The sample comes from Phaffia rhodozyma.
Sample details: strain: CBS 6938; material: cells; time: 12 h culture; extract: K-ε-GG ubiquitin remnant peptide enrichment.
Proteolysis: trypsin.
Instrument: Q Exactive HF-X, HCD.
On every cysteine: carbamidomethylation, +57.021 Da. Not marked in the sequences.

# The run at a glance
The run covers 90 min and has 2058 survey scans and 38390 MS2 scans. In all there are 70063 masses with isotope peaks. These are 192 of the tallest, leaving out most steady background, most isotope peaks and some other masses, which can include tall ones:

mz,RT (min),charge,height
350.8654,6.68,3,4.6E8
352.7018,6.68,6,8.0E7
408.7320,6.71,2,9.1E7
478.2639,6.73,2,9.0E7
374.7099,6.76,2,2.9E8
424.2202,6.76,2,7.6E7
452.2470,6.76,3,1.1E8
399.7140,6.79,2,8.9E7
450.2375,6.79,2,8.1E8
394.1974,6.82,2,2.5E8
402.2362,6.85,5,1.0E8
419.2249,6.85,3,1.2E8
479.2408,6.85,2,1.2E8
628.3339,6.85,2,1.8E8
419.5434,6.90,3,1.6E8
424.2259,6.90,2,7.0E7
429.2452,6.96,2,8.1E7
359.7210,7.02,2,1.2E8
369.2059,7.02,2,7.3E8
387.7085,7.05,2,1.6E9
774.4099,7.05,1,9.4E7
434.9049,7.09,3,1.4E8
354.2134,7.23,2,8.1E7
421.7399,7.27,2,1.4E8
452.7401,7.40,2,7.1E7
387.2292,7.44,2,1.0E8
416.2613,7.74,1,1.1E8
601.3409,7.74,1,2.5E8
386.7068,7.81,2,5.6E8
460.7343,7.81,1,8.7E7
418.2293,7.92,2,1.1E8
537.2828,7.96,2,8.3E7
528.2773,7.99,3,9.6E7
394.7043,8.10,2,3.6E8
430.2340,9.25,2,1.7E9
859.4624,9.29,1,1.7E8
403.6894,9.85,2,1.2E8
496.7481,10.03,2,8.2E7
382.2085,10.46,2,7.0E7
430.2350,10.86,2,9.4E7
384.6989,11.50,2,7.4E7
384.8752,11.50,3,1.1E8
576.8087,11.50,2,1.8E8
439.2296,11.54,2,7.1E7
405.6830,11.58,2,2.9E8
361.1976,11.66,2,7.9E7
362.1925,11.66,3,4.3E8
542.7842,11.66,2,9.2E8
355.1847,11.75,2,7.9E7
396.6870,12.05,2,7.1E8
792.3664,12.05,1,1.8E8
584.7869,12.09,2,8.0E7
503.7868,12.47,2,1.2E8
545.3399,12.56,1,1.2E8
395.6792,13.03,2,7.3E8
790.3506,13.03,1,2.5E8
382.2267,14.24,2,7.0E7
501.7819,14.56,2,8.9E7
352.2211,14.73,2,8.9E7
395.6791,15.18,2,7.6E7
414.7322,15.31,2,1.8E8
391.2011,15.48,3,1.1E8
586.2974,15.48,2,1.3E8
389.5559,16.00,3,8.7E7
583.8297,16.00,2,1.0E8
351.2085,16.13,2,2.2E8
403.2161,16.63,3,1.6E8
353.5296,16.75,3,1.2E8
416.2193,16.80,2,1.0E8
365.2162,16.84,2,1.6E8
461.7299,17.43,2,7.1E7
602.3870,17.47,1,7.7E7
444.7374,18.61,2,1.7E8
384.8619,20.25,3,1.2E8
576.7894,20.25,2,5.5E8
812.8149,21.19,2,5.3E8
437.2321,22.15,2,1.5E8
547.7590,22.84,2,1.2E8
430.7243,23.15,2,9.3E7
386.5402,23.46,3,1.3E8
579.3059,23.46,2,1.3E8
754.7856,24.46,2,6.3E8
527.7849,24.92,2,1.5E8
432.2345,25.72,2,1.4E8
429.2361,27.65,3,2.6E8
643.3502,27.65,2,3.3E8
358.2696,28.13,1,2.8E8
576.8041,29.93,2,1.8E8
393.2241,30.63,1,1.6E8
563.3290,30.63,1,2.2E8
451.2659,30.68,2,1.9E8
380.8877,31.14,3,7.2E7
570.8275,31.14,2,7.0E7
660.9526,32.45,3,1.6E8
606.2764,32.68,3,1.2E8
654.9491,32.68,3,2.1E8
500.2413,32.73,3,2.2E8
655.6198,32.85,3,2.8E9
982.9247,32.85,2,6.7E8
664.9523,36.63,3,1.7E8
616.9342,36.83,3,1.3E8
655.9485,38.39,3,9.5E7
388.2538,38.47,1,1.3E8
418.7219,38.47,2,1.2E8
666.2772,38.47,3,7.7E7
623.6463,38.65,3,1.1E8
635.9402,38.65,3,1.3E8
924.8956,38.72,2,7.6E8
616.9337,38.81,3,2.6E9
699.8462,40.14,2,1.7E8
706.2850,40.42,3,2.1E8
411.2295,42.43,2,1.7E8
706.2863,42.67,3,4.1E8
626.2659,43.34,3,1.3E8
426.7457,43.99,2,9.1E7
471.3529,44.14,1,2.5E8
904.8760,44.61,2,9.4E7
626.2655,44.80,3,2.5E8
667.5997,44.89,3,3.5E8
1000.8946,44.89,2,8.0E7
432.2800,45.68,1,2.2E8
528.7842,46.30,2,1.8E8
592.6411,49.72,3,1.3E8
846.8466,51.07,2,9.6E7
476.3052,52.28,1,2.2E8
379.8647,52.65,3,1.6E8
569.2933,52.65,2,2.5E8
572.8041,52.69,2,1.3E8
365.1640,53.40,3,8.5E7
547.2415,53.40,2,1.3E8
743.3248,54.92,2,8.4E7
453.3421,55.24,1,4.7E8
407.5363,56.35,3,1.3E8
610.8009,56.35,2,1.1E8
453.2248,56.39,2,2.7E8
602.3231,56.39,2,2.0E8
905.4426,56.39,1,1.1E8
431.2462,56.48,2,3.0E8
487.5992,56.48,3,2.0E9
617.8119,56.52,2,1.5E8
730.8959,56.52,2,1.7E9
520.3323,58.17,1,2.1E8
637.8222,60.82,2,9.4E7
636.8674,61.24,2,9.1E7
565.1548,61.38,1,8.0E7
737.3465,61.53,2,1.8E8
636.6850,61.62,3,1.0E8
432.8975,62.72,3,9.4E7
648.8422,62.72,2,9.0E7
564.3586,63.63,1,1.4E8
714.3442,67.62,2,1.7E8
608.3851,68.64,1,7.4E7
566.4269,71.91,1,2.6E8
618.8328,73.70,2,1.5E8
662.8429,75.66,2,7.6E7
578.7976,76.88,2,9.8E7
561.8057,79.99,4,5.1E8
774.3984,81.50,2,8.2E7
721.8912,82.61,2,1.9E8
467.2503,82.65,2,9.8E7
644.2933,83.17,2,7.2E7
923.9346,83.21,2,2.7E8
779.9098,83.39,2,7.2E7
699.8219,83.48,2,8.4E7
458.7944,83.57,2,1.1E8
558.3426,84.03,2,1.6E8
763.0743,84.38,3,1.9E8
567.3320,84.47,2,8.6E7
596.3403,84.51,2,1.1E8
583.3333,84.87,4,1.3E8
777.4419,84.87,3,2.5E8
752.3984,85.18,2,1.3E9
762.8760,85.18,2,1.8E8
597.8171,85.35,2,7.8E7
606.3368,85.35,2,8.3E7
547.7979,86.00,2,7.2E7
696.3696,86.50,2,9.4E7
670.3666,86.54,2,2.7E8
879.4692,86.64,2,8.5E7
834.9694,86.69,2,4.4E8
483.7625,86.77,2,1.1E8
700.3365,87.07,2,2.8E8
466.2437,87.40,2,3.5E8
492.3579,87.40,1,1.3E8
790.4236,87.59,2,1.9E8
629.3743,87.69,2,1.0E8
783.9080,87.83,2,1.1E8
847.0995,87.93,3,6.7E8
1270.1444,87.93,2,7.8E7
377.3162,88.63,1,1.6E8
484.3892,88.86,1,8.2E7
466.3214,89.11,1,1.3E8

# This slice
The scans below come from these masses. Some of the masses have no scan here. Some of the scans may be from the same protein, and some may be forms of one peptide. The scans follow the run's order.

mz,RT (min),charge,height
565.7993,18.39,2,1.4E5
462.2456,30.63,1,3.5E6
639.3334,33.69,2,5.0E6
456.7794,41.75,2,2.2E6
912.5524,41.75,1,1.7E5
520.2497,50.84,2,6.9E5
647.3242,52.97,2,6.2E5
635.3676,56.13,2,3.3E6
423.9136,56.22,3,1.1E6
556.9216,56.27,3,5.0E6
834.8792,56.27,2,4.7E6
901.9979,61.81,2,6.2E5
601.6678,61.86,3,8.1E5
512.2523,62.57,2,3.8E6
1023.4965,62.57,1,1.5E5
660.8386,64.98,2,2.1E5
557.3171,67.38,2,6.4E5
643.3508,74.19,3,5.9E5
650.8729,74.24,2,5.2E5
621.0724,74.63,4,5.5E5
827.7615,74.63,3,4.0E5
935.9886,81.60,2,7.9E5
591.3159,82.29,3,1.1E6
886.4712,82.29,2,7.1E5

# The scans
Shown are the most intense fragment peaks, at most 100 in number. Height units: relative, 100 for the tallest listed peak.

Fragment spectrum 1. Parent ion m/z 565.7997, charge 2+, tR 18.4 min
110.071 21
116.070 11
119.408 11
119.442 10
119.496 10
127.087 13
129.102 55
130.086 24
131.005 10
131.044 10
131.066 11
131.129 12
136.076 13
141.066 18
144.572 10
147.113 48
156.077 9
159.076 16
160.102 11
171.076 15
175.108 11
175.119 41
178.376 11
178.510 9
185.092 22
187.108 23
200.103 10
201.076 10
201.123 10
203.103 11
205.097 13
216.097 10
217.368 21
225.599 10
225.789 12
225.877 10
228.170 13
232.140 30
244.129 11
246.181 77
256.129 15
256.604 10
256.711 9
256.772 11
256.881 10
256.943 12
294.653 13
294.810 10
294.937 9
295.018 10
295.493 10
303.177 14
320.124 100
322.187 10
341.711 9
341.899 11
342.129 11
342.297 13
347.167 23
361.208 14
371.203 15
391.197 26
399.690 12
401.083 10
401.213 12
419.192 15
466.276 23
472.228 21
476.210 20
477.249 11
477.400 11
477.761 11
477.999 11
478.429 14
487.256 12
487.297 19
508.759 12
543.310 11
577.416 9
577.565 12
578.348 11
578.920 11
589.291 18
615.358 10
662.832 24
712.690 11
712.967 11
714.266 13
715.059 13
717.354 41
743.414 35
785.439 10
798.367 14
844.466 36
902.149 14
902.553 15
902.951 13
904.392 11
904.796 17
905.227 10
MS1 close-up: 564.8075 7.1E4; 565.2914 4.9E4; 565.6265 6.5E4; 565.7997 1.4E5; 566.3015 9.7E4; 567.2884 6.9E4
Sequence: ASQTGAQAIAGR, 90%
What each peak is:
- 175.119: y1
- 844.466: y9
- 743.414: y8
- 232.140: y2
- 487.297: y5
- 141.066: b2-H2O
- 159.076: b2
- 303.177: y3
- 477.761: y10-H2O^2
- 615.358: y6

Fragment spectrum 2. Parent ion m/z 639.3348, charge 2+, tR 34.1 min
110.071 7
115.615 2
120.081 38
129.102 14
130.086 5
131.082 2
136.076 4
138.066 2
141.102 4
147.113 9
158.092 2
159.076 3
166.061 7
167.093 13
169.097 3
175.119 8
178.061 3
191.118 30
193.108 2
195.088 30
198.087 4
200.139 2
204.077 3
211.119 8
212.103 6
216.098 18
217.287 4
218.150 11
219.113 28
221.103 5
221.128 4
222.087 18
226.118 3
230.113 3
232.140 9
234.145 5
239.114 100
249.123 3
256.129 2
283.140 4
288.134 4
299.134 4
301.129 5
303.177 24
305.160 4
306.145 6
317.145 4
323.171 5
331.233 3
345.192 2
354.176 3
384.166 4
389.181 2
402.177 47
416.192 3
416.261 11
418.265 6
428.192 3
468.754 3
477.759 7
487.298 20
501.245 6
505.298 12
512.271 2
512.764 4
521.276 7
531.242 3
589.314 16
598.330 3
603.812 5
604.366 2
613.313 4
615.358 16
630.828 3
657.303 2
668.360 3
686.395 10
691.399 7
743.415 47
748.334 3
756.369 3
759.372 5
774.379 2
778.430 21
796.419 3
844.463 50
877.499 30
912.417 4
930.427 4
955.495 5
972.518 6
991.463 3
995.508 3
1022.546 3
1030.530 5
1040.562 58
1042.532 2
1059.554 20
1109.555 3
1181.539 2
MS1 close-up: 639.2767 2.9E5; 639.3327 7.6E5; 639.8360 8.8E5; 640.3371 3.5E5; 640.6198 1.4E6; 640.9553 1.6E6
Against scan 1, the neutral mass is about 147.07 Da heavier. Recurring here: scan 1's y1, y2, y3, y5, y6, y8 and y9. Shifted by that mass: scan 1's b2 to 306.145 (b3 here).
Sequence: FASQTGAQAIAGR, 99%
What each peak is:
- 844.463: y9
- 743.415: y8
- 120.081: Imm-F
- 191.118: a2
- 219.113: b2
- 303.177: y3
- 1059.554: y11
- 487.298: y5
- 615.358: y6
- 416.261: y4
- 686.395: y7
- 232.140: y2
- 175.119: y1
- 477.759: y10-H2O^2
- 521.276: y11-H2O^2
- 972.518: y10
- 212.103: int(TGA-H2O)
- 306.145: b3
- 955.495: y10-NH3
- 299.134: int(SQT-H2O)
- 288.134: b3-H2O
- 317.145: int(SQT)
- 416.192: b4-H2O
- 230.113: int(TGA)
- 598.330: y6-NH3
- 158.092: y1-NH3
- 1042.532: y11-NH3

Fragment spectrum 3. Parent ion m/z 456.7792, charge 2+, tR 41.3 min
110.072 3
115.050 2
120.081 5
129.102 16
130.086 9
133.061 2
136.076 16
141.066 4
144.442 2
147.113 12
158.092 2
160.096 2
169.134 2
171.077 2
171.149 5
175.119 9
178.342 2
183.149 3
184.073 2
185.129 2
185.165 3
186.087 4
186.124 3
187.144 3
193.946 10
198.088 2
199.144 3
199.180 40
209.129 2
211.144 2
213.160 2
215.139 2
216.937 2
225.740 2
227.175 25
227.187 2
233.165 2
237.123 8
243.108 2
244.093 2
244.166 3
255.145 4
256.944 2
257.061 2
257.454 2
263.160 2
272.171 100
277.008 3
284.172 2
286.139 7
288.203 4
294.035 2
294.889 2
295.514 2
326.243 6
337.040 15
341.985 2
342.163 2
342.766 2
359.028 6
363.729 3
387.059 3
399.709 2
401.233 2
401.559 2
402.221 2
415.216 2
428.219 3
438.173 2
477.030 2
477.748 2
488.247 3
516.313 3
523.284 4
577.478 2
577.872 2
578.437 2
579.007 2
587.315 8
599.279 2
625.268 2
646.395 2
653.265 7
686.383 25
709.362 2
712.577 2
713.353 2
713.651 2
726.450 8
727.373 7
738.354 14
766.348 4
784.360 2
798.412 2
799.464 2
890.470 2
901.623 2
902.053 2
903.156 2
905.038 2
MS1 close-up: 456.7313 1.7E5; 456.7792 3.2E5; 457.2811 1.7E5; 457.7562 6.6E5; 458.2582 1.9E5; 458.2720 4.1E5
Sequence: IIVVTDPR, 99%
What each peak is:
- 272.171: y2
- 199.180: a2
- 686.383: y6
- 227.175: b2
- 175.119: y1
- 587.315: y5
- 326.243: b3
- 171.149: int(VV-CO)
- 255.145: y2-NH3
- 199.144: int(VV)
- 488.247: y4
- 185.165: int(IV-CO)
- 213.160: int(IV)
- 799.464: y7
- 158.092: y1-NH3
- 415.216: int(VVTD)

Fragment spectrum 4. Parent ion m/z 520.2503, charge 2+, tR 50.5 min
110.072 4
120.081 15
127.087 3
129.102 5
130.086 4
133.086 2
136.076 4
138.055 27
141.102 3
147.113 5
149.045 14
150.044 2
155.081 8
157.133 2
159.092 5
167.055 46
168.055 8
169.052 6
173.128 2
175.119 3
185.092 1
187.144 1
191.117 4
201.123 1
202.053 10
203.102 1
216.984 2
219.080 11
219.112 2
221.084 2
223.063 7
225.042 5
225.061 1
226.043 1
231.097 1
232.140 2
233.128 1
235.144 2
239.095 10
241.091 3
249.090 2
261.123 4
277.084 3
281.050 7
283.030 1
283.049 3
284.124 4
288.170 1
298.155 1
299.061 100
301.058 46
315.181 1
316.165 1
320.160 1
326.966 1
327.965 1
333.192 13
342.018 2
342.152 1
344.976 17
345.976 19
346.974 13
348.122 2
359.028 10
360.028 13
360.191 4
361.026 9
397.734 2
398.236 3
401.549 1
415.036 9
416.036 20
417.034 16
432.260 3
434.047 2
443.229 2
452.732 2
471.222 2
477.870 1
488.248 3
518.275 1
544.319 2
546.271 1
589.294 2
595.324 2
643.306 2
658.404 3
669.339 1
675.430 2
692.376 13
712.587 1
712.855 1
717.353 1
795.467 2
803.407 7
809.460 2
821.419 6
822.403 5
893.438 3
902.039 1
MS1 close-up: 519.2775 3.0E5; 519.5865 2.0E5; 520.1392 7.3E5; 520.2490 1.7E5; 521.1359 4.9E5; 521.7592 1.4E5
Sequence: AM[+15.9949]EPYVWK, 90%
What each peak is:
- 333.192: y2
- 692.376: y5
- 219.080: b2
- 155.081: b2-CH4SO
- 803.407: y6-H2O
- 821.419: y6
- 147.113: y1
- 159.092: Imm-W
- 129.102: y1-H2O
- 136.076: Imm-Y
- 284.124: b3-CH4SO
- 130.086: y1-NH3
- 432.260: y3
- 488.248: p-CH4SO^2
- 348.122: b3
- 643.306: b6-CH4SO
- 595.324: y4
- 316.165: y2-NH3
- 315.181: y2-H2O

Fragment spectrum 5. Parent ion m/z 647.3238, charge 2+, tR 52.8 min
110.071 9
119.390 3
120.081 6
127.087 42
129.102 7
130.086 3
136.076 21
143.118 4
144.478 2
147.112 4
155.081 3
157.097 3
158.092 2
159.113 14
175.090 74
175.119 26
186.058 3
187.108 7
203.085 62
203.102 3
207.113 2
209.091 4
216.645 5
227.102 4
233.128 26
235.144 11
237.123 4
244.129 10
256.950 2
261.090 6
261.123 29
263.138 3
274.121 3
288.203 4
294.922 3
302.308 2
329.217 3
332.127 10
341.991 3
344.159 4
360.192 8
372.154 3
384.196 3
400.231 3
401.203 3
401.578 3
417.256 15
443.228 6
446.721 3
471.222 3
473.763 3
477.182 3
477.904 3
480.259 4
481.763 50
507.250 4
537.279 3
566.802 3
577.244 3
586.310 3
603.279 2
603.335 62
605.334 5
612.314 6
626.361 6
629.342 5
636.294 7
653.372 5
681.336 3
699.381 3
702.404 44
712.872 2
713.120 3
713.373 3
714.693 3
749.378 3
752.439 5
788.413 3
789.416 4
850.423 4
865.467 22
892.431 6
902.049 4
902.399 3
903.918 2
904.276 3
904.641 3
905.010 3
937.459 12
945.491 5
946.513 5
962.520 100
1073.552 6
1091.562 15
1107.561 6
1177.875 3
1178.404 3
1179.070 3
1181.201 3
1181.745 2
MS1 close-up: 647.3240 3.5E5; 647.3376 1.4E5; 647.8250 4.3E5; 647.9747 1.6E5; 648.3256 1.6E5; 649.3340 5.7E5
Sequence: AMEPYVWK[+114.0429]R, 99%
What each peak is:
- 962.520: y6
- 175.090: a2
- 603.335: y3
- 203.085: b2
- 481.763: y6^2
- 702.404: y4
- 261.123: int(PY)
- 175.119: y1
- 233.128: int(PY-CO)
- 865.467: y5
- 136.076: Imm-Y
- 1091.562: y7
- 417.256: y2
- 235.144: int(YV-CO)
- 332.127: b3
- 360.192: int(PYV)
- 1073.552: y7-H2O
- 261.090: int(ME)
- 945.491: y6-NH3
- 227.102: int(EP)
- 209.091: int(EP-H2O)
- 586.310: y3-NH3
- 537.279: y7-H2O^2
- 400.231: y2-NH3
- 788.413: int(PYVWK[+114.0429])
- 263.138: int(YV)
- 158.092: y1-NH3

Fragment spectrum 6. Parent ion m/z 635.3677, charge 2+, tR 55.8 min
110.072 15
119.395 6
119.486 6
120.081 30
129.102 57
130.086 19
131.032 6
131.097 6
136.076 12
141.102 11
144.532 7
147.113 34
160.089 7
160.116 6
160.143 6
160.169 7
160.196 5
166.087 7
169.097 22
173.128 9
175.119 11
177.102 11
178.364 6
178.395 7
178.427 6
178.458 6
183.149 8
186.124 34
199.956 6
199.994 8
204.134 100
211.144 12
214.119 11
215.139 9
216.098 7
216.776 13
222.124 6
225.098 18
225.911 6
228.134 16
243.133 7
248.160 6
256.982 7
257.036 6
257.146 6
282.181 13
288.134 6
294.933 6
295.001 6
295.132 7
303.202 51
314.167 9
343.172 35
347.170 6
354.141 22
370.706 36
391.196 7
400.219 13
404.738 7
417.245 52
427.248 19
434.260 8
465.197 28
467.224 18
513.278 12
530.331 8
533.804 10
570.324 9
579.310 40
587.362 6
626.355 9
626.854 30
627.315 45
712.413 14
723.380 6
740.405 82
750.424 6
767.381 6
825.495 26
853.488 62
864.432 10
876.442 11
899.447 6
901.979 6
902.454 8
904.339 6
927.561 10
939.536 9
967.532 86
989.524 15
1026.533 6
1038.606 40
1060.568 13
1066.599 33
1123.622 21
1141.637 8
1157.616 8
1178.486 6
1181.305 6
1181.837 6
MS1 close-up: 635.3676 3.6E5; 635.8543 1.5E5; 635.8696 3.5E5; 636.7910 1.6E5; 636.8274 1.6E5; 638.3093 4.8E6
Sequence: RADGINLINVGK, 99%
What each peak is:
- 204.134: y2
- 967.532: b9
- 740.405: b7
- 853.488: b8
- 129.102: y1-H2O
- 417.245: y4
- 303.202: y3
- 627.315: b6
- 1038.606: a10
- 370.706: b7^2
- 343.172: b3
- 147.113: y1
- 186.124: y2-H2O
- 1066.599: b10
- 626.854: p-NH3^2
- 825.495: a8
- 1123.622: b11
- 130.086: y1-NH3
- 427.248: b8^2
- 228.134: int(IN)
- 712.413: a7
- 400.219: y4-NH3
- 513.278: b5
- 214.119: int(NV)
- 927.561: y9
- 533.804: b10^2
- 626.355: p-H2O^2
- 314.167: b6^2
- 939.536: a9
- 530.331: y5
- 723.380: b7-NH3

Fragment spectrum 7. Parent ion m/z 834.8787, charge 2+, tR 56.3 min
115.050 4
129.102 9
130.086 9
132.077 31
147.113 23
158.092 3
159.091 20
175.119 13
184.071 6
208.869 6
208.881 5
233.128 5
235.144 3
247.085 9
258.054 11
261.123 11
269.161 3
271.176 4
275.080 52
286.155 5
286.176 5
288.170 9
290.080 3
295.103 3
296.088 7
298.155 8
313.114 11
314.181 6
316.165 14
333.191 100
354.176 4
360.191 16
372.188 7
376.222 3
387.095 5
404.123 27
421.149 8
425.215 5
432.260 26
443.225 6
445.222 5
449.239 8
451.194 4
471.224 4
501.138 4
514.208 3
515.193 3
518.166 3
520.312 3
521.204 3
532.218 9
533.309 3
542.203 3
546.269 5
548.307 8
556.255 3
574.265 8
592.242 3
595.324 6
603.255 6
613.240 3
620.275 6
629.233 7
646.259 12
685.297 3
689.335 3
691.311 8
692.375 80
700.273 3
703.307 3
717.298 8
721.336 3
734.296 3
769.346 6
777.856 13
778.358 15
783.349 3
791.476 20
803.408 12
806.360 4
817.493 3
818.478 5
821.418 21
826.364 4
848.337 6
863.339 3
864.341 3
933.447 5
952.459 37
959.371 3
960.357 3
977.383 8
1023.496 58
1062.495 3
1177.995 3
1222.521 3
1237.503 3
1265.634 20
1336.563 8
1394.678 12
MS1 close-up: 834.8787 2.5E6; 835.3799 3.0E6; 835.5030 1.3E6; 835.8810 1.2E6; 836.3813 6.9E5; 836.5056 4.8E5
Against scan 4, this peptide measures about 629.26 Da heavier. Recurring here: scan 4's y1, y2, y3, y4, y5 and y6. Moved by the same mass: that scan's b2 to 848.337 (b6 here), b3 to 977.383 (b7 here).
Sequence: NCEK[+114.0429]AMEPYVWK, 99%
What each peak is:
- 333.191: y2
- 692.375: y5
- 1023.496: y8
- 275.080: b2
- 952.459: y7
- 404.123: b3
- 432.260: y3
- 147.113: y1
- 821.418: y6
- 159.091: Imm-W
- 1265.634: y9
- 360.191: int(PYV)
- 778.358: y11^2 13C
- 316.165: y2-NH3
- 777.856: y11^2
- 803.408: y6-H2O
- 646.259: b4
- 1394.678: y10
- 258.054: b2-NH3
- 261.123: int(PY)
- 532.218: int(CEK[+114.0429])
- 130.086: y1-NH3
- 247.085: a2
- 129.102: y1-H2O
- 574.265: int(EK[+114.0429]AM)
- 717.298: b5
- 1336.563: b10
- 977.383: b7
- 372.188: int(EK[+114.0429])
- 629.233: b4-NH3
- 443.225: int(EK[+114.0429]A)
- 848.337: b6
- 314.181: int(K[+114.0429]A)
- 769.346: y11-NH3^2
- 603.255: int(CEK[+114.0429]A)
- 595.324: y4
- 546.269: int(PYVW)
- 445.222: int(K[+114.0429]AM)
- 286.155: int(VW)
- 233.128: int(PY-CO)
- 387.095: b3-NH3
- 425.215: int(EK[+114.0429]A-H2O)
- 826.364: p-NH3^2
- 354.176: int(EK[+114.0429]-H2O)
- 960.357: b7-NH3
- 700.273: b5-NH3
- 290.080: int(CE)
- 959.371: b7-H2O
- 1237.503: b9
- 521.204: int(MEPY)
- 514.208: int(CEK[+114.0429]-H2O)

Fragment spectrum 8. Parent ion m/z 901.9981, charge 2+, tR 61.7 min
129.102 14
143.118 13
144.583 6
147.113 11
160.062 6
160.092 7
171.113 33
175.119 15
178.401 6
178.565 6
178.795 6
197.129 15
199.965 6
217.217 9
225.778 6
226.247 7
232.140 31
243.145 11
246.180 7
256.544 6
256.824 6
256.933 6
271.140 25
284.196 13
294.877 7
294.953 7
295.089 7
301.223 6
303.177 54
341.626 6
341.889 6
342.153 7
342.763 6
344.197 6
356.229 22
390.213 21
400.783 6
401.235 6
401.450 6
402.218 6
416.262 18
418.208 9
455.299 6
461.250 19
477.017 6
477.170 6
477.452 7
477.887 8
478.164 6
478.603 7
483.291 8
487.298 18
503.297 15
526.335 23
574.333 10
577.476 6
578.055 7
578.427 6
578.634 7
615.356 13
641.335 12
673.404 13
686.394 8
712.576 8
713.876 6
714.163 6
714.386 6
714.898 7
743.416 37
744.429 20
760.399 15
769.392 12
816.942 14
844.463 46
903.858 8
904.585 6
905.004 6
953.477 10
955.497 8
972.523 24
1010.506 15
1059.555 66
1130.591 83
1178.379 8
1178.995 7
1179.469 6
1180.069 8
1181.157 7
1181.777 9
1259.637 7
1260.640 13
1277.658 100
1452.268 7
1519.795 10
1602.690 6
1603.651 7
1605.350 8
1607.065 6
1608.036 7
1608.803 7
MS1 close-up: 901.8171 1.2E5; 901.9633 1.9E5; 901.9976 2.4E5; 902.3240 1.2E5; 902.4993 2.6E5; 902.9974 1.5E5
Relative to scan 2, this peptide measures about 525.33 Da heavier. Shared peaks include scan 2's y4, y5, y6, y7, y8, y9, y10 and y11.
Sequence: AVLK[+114.0429]FASQTGAQAIAGR, 99%
What each peak is:
- 1277.658: y13
- 1130.591: y12
- 1059.555: y11
- 303.177: y3
- 844.463: y9
- 743.416: y8
- 171.113: b2
- 232.140: y2
- 271.140: int(AQA)
- 972.523: y10
- 526.335: b4
- 356.229: int(LK[+114.0429])
- 390.213: int(K[+114.0429]F)
- 461.250: int(K[+114.0429]FA)
- 416.262: y4
- 487.298: y5
- 175.119: y1
- 503.297: int(LK[+114.0429]F)
- 760.399: y14^2
- 816.942: y15^2
- 673.404: b5
- 284.196: b3
- 1260.640: y13-NH3
- 143.118: a2
- 615.356: y6
- 574.333: int(LK[+114.0429]FA)
- 1519.795: y14
- 686.394: y7
- 955.497: y10-NH3
- 1259.637: y13-H2O
- 455.299: int(VLK[+114.0429])

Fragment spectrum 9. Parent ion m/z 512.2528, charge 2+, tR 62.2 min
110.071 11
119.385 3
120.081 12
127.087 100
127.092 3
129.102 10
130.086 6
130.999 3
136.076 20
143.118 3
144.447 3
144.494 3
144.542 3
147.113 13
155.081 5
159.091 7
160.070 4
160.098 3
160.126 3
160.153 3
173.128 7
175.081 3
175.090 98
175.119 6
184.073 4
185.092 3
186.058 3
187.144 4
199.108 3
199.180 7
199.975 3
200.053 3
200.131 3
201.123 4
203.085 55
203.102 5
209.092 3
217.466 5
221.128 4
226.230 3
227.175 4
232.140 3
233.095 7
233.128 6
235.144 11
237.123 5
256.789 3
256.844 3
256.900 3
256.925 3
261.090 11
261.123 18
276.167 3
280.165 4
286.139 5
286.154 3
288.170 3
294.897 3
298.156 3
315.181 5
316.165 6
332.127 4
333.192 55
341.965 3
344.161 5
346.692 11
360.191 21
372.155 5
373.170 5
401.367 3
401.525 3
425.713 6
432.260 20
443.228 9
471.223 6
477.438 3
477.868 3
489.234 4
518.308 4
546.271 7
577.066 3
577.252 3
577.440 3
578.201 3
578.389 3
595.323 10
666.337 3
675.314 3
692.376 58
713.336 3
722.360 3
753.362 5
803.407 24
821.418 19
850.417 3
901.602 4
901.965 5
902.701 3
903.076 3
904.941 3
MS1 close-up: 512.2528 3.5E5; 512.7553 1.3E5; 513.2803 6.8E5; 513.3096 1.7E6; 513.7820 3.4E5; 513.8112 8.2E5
Relative to scan 4, the neutral mass is about 16.00 Da lighter. The peaks in common include that scan's y1, y2, y3, y4, y5 and y6. Moved by the same mass: that scan's b2 to 203.085, b3 to 332.127.
Sequence: AMEPYVWK, 99%
What each peak is:
- 175.090: a2
- 692.376: y5
- 203.085: b2
- 333.192: y2
- 803.407: y6-H2O
- 360.191: int(PYV)
- 432.260: y3
- 136.076: Imm-Y
- 821.418: y6
- 261.123: int(PY)
- 147.113: y1
- 346.692: y5^2
- 261.090: int(ME)
- 595.323: y4
- 129.102: y1-H2O
- 159.091: Imm-W
- 233.095: int(ME-CO)
- 546.271: int(PYVW)
- 233.128: int(PY-CO)
- 316.165: y2-NH3
- 130.086: y1-NH3
- 315.181: y2-H2O
- 489.234: int(EPYV)
- 332.127: b3
- 286.154: int(VW)

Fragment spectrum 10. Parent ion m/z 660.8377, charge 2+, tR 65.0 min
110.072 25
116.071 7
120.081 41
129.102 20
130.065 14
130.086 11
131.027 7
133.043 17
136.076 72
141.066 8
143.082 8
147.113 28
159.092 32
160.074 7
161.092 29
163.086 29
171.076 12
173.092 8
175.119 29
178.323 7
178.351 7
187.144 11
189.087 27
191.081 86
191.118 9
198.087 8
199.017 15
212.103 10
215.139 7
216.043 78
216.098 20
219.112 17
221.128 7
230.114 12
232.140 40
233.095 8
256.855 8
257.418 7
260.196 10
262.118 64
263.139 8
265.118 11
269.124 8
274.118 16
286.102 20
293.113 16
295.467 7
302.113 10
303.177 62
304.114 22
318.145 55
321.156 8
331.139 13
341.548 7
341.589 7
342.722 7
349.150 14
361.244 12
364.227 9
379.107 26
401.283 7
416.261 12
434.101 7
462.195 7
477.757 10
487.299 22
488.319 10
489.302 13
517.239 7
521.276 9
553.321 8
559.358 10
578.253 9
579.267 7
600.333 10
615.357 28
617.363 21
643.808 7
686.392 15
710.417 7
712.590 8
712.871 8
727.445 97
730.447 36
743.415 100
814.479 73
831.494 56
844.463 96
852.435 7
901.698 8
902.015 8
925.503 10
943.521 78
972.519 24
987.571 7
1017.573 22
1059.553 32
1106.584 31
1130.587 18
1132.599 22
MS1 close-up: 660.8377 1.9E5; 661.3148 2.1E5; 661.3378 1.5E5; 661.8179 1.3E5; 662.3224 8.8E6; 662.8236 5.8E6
Compared with scan 2, the neutral mass is about 43.01 Da heavier. Recurring here: that scan's y4, y5, y6, y7, y8, y9, y10 and y11. Shifted by that mass: scan 2's b2 to 262.118, b3 to 349.150.
Sequence: [+43.0058]-FASQTGAQAIAGR, 90%
What each peak is:
- 743.415: y8
- 844.463: y9
- 191.081: b1
- 262.118: b2
- 303.177: y3
- 120.081: Imm-F
- 232.140: y2
- 1059.553: y11
- 163.086: a1
- 175.119: y1
- 615.357: y6
- 972.519: y10
- 487.299: y5
- 1130.587: y12
- 686.392: y7
- 349.150: b3
- 331.139: b3-H2O
- 416.261: y4
- 230.114: int(TGA)
- 212.103: int(TGA-H2O)
- 477.757: y10-H2O^2
- 578.253: b5
- 521.276: y11-H2O^2
- 321.156: a3

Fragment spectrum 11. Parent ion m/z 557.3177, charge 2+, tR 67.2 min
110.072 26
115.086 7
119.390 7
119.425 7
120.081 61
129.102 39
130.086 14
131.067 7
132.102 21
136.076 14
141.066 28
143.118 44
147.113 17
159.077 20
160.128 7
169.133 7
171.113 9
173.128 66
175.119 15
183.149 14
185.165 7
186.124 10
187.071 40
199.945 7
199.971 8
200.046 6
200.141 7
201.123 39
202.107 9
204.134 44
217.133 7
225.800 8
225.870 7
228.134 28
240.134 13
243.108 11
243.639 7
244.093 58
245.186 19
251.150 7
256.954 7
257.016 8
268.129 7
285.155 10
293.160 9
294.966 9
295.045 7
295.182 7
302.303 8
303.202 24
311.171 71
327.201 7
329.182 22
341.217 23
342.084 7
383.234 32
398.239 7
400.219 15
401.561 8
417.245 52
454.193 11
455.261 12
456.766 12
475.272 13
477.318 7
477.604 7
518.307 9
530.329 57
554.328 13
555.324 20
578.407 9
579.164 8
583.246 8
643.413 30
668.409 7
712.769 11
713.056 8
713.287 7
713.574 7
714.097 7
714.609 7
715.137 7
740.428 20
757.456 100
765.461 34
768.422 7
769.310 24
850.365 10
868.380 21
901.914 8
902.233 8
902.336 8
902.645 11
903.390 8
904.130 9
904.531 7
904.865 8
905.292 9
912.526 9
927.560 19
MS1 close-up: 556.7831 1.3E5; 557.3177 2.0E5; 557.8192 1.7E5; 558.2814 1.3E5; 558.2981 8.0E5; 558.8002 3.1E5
Against scan 6, this peptide measures about 156.10 Da lighter. The peaks in common include scan 6's y1, y2, y3, y4, y5 and y9. Shifted by that mass: scan 6's b3 to 187.071 (b2 here).
Sequence: ADGINLINVGK, 99%
What each peak is:
- 757.456: y7
- 244.093: b3
- 530.329: y5
- 417.245: y4
- 204.134: y2
- 187.071: b2
- 129.102: y1-H2O
- 643.413: y6
- 303.202: y3
- 341.217: int(INL)
- 740.428: y7-NH3
- 159.077: a2
- 927.560: y9
- 147.113: y1
- 400.219: y4-NH3
- 130.086: y1-NH3
- 455.261: int(NLIN)
- 454.193: b5-NH3
- 285.155: int(GIN)
- 186.124: y2-H2O
- 398.239: int(GINL)
- 327.201: int(INV)

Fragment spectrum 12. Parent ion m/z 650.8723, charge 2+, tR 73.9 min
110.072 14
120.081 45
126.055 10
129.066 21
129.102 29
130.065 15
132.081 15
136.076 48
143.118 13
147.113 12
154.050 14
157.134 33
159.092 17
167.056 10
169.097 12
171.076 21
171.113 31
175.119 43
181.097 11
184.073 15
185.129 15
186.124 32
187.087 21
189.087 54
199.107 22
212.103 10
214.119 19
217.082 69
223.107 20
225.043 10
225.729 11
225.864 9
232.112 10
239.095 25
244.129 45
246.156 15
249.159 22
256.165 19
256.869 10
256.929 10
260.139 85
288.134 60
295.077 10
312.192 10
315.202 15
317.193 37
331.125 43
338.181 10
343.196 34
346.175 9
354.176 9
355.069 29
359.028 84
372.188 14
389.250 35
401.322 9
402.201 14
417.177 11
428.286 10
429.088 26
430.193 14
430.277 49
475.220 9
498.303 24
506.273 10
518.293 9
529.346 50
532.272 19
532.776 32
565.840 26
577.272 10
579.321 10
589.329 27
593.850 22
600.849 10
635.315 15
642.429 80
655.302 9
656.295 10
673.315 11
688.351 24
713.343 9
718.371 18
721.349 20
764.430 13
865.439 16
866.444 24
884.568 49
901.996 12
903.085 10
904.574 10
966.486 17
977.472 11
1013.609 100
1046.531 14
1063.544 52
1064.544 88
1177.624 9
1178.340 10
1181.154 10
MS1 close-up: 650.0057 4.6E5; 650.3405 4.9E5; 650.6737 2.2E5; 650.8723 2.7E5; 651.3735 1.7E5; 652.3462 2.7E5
Sequence: TWEK[+114.0429]LVLAAR, 99%
What each peak is:
- 1013.609: y8
- 260.139: a2
- 642.429: y6
- 288.134: b2
- 529.346: y5
- 884.568: y7
- 430.277: y4
- 175.119: y1
- 317.193: y3
- 498.303: y8-H2O^2
- 256.165: int(LAA)
- 159.092: Imm-W
- 246.156: y2
- 417.177: b3

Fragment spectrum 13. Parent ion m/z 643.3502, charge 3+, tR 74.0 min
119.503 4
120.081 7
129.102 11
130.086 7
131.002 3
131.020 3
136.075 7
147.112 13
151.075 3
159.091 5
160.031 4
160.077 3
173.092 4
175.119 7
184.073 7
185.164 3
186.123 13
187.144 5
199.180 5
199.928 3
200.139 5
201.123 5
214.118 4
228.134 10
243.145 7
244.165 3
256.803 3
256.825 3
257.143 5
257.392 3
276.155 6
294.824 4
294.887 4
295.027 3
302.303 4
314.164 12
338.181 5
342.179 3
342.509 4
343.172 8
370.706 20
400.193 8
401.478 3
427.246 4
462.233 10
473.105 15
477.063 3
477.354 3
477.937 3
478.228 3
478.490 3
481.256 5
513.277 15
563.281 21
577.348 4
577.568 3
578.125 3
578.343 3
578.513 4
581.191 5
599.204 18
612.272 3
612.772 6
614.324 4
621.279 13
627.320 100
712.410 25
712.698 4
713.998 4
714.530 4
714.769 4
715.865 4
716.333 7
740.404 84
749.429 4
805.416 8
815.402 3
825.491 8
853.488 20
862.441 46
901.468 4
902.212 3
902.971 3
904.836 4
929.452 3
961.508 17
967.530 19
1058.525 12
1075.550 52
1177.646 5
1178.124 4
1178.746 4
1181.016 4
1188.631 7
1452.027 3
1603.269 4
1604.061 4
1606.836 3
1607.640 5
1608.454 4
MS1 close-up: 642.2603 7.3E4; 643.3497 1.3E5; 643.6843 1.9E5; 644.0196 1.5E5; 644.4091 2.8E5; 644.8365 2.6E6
Compared with scan 6, the neutral mass is about 658.31 Da heavier. Shared peaks include scan 6's b6, b6^2, b7, b7^2, b8, b8^2, b9 and y1. Shifted by that mass: scan 6's y2 to 862.441 (y6 here), y3 to 961.508 (y7 here), y4 to 1075.550 (y8 here), y5 to 1188.631 (y9 here).
Sequence: RADGINLINVGK[+114.0429]TWEK, 99%
What each peak is:
- 627.320: b6
- 740.404: b7
- 1075.550: y8
- 862.441: y6
- 712.410: a7
- 563.281: y4
- 370.706: b7^2
- 853.488: b8
- 967.530: b9
- 961.508: y7
- 513.277: b5
- 147.112: y1
- 186.123: int(NV-CO)
- 314.164: b6^2
- 1058.525: y8-NH3
- 129.102: y1-H2O
- 228.134: int(IN)
- 462.233: y3
- 825.491: a8
- 343.172: b3
- 805.416: y5
- 400.193: b4
- 1188.631: y9
- 130.086: y1-NH3
- 276.155: y2
- 257.143: b5^2
- 200.139: int(IN-CO)
- 481.256: y7^2
- 159.091: Imm-W
- 214.118: int(NV)
- 427.246: b8^2

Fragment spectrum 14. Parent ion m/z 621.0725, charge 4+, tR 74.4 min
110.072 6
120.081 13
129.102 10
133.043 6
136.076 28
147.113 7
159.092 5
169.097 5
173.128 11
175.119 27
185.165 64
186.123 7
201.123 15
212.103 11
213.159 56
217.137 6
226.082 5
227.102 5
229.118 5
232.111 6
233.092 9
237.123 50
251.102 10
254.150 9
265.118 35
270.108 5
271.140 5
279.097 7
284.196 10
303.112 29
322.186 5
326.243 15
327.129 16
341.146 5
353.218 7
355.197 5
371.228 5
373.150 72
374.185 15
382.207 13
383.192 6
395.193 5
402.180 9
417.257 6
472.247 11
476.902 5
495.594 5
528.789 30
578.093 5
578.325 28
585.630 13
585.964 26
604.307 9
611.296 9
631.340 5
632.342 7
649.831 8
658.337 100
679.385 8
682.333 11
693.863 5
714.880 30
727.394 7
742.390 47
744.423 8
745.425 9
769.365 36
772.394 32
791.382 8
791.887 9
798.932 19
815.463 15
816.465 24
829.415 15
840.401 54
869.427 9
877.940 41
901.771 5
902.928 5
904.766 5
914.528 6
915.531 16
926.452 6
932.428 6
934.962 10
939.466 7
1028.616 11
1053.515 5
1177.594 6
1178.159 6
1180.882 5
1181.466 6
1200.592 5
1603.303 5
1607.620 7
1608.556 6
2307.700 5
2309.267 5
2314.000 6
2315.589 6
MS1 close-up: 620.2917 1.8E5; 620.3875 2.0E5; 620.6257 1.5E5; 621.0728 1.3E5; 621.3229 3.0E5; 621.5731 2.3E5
Sequence: VLASIENPNDICVISARPYGHR, 99%
What each peak is:
- 658.337: y11^2
- 185.165: a2
- 213.159: b2
- 877.940: y15^2
- 772.394: y13^2
- 714.880: y12^2
- 528.789: y9^2
- 578.325: y10^2
- 136.076: Imm-Y
- 175.119: y1
- 585.964: y15^3 13C
- 327.129: int(PND)
- 829.415: y14^2
- 585.630: y15^3
- 472.247: y8^2
- 934.962: y16^2
- 284.196: b3
- 869.427: y15-NH3^2
- 649.831: y11-NH3^2
- 727.394: b7
- 353.218: b4-H2O
- 110.072: Imm-H
- 133.043: Imm-C(cam)
- 926.452: y8-NH3
- 341.146: int(ENP)
- 371.228: b4
- 1053.515: b10
Probably co-isolated: MGNVASAMASFR [z=2] - b3 303.112, y2 322.186, b4 402.180, y5 611.296, y6 682.333, y7 769.365, y8 840.401, y9 939.466

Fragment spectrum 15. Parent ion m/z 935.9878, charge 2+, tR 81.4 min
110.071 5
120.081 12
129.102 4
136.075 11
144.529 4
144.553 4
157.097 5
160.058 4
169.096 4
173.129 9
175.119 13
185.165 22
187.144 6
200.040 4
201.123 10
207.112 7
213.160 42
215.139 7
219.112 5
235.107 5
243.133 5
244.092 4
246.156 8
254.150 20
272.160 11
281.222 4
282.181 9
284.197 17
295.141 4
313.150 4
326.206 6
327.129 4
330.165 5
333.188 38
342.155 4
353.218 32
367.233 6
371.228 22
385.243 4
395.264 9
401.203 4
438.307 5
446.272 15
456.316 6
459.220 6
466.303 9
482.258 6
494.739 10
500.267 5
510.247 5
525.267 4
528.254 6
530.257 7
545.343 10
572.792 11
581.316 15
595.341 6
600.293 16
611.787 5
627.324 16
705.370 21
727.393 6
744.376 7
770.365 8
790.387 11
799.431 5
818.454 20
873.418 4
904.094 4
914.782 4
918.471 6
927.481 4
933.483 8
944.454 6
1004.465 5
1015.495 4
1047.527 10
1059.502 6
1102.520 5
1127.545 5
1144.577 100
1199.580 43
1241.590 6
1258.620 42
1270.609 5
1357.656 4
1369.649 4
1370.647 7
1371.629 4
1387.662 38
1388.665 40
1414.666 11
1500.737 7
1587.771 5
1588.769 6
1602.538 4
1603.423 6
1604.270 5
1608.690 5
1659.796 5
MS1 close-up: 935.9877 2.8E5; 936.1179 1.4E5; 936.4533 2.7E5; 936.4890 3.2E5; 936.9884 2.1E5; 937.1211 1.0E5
Against scan 14, this peptide measures about 610.30 Da lighter. Recurring here: scan 14's b2, b3, b4, b7 and y1. Moved by the same mass, divided by the ion's charge: that scan's y15^2 to 572.792 (y10^2 here).
Sequence: VLASIENPNDICVISAR, 99%
What each peak is:
- 1144.577: y10
- 213.160: b2
- 1258.620: y11
- 1388.665: y12 13C
- 1387.662: y12
- 333.188: y3
- 353.218: b4-H2O
- 185.165: a2
- 371.228: b4
- 705.370: y6
- 818.454: y7
- 254.150: int(LAS-H2O)
- 284.197: b3
- 446.272: y4
- 175.119: y1
- 272.160: int(LAS)
- 572.792: y10^2
- 1047.527: y9
- 201.123: int(SI)
- 545.343: y5
- 173.129: int(SI-CO)
- 466.303: b5-H2O
- 246.156: y2
- 933.483: y8
- 1500.737: y13
- 215.139: int(IE-CO)
- 1370.647: y12-NH3
- 727.393: b7
- 595.341: b6-H2O
- 1588.769: y14 13C
- 1241.590: y11-NH3
- 243.133: int(IE)
- 1587.771: y14
- 1127.545: y10-NH3
- 330.165: int(SIE)
- 1369.649: y12-H2O
- 927.481: p-NH3^2
- 385.243: int(LASI)
- 244.092: int(EN)
- 327.129: int(PND)
- 401.203: int(ASIE)

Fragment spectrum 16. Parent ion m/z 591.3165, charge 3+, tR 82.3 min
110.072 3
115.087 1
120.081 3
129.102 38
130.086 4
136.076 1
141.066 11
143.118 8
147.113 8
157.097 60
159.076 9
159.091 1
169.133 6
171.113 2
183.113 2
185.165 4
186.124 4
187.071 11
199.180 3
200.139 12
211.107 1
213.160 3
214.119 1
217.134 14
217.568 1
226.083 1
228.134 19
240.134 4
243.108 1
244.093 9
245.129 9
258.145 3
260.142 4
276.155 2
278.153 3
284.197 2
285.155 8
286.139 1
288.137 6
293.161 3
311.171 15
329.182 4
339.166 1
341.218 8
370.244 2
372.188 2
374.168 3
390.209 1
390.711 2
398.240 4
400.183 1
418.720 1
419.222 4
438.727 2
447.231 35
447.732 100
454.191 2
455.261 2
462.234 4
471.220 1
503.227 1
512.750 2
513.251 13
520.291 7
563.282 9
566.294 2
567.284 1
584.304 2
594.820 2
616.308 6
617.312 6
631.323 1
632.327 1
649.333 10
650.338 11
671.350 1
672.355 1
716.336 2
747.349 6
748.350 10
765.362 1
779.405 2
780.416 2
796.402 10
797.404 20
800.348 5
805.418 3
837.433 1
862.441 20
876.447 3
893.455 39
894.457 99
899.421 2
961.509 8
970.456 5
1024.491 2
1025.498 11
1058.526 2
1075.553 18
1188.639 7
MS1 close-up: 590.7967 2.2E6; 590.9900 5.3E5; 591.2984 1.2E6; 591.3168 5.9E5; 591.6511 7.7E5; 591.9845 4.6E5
Relative to scan 13, the neutral mass is about 156.10 Da lighter. Shared peaks include that scan's y2, y3, y4, y5, y6, y7, y8 and y9. Shifted by that mass: that scan's b3 to 187.071 (b2 here), b4 to 244.093 (b3 here), b6 to 471.220 (b5 here), b7 to 584.304 (b6 here).
Sequence: ADGINLINVGK[+114.0429]TWEK, 99%
What each peak is:
- 129.102: y1-H2O
- 862.441: y6
- 1075.553: y8
- 187.071: b2
- 244.093: b3
- 159.076: a2
- 563.282: y4
- 147.113: y1
- 961.509: y7
- 1188.639: y9
- 130.086: y1-NH3
- 462.234: y3
- 805.418: y5
- 258.145: y2-H2O
- 584.304: b6
- 594.820: y9^2
- 1058.526: y8-NH3
- 276.155: y2
- 454.191: b5-NH3
- 566.294: b6-H2O
- 471.220: b5
- 159.091: Imm-W
- 226.083: b3-H2O
- 339.166: b4-H2O

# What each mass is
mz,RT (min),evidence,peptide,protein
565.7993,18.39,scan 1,ASQTGAQAIAGR,RPS0
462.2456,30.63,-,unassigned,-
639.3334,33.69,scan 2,FASQTGAQAIAGR,RPS0
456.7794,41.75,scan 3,IIVVTDPR,RPS0
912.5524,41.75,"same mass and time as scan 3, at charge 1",IIVVTDPR,RPS0
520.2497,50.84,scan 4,AM[+15.9949]EPYVWK,RPS0
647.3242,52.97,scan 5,AMEPYVWK[+114.0429]R,RPS0
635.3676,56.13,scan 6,RADGINLINVGK,RPS0
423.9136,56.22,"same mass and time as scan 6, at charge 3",RADGINLINVGK,RPS0
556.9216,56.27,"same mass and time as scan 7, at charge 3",NCEK[+114.0429]AMEPYVWK,RPS0
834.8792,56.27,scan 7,NCEK[+114.0429]AMEPYVWK,RPS0
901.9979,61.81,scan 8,AVLK[+114.0429]FASQTGAQAIAGR,RPS0
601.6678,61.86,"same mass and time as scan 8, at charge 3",AVLK[+114.0429]FASQTGAQAIAGR,RPS0
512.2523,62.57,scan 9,AMEPYVWK,RPS0
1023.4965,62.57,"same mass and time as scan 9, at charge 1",AMEPYVWK,RPS0
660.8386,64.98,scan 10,[+43.0058]-FASQTGAQAIAGR,RPS0
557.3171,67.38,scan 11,ADGINLINVGK,RPS0
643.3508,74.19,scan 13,RADGINLINVGK[+114.0429]TWEK,RPS0
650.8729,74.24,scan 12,TWEK[+114.0429]LVLAAR,RPS0
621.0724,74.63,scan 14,VLASIENPNDICVISARPYGHR,RPS0
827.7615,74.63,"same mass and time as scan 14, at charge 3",VLASIENPNDICVISARPYGHR,RPS0
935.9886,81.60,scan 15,VLASIENPNDICVISAR,RPS0
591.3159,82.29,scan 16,ADGINLINVGK[+114.0429]TWEK,RPS0
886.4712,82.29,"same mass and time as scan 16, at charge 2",ADGINLINVGK[+114.0429]TWEK,RPS0

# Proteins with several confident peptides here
- Scans 1, 2, 3, 4, 5, 6, 7, 8, 9, 10, 11, 12, 13, 14, 15 and 16: 14 peptides of Small ribosomal subunit protein uS2 (RPS0, A0A0F7SN32, Phaffia rhodozyma). These scans cover residues 31-104 and 123-130 of its 294 residues.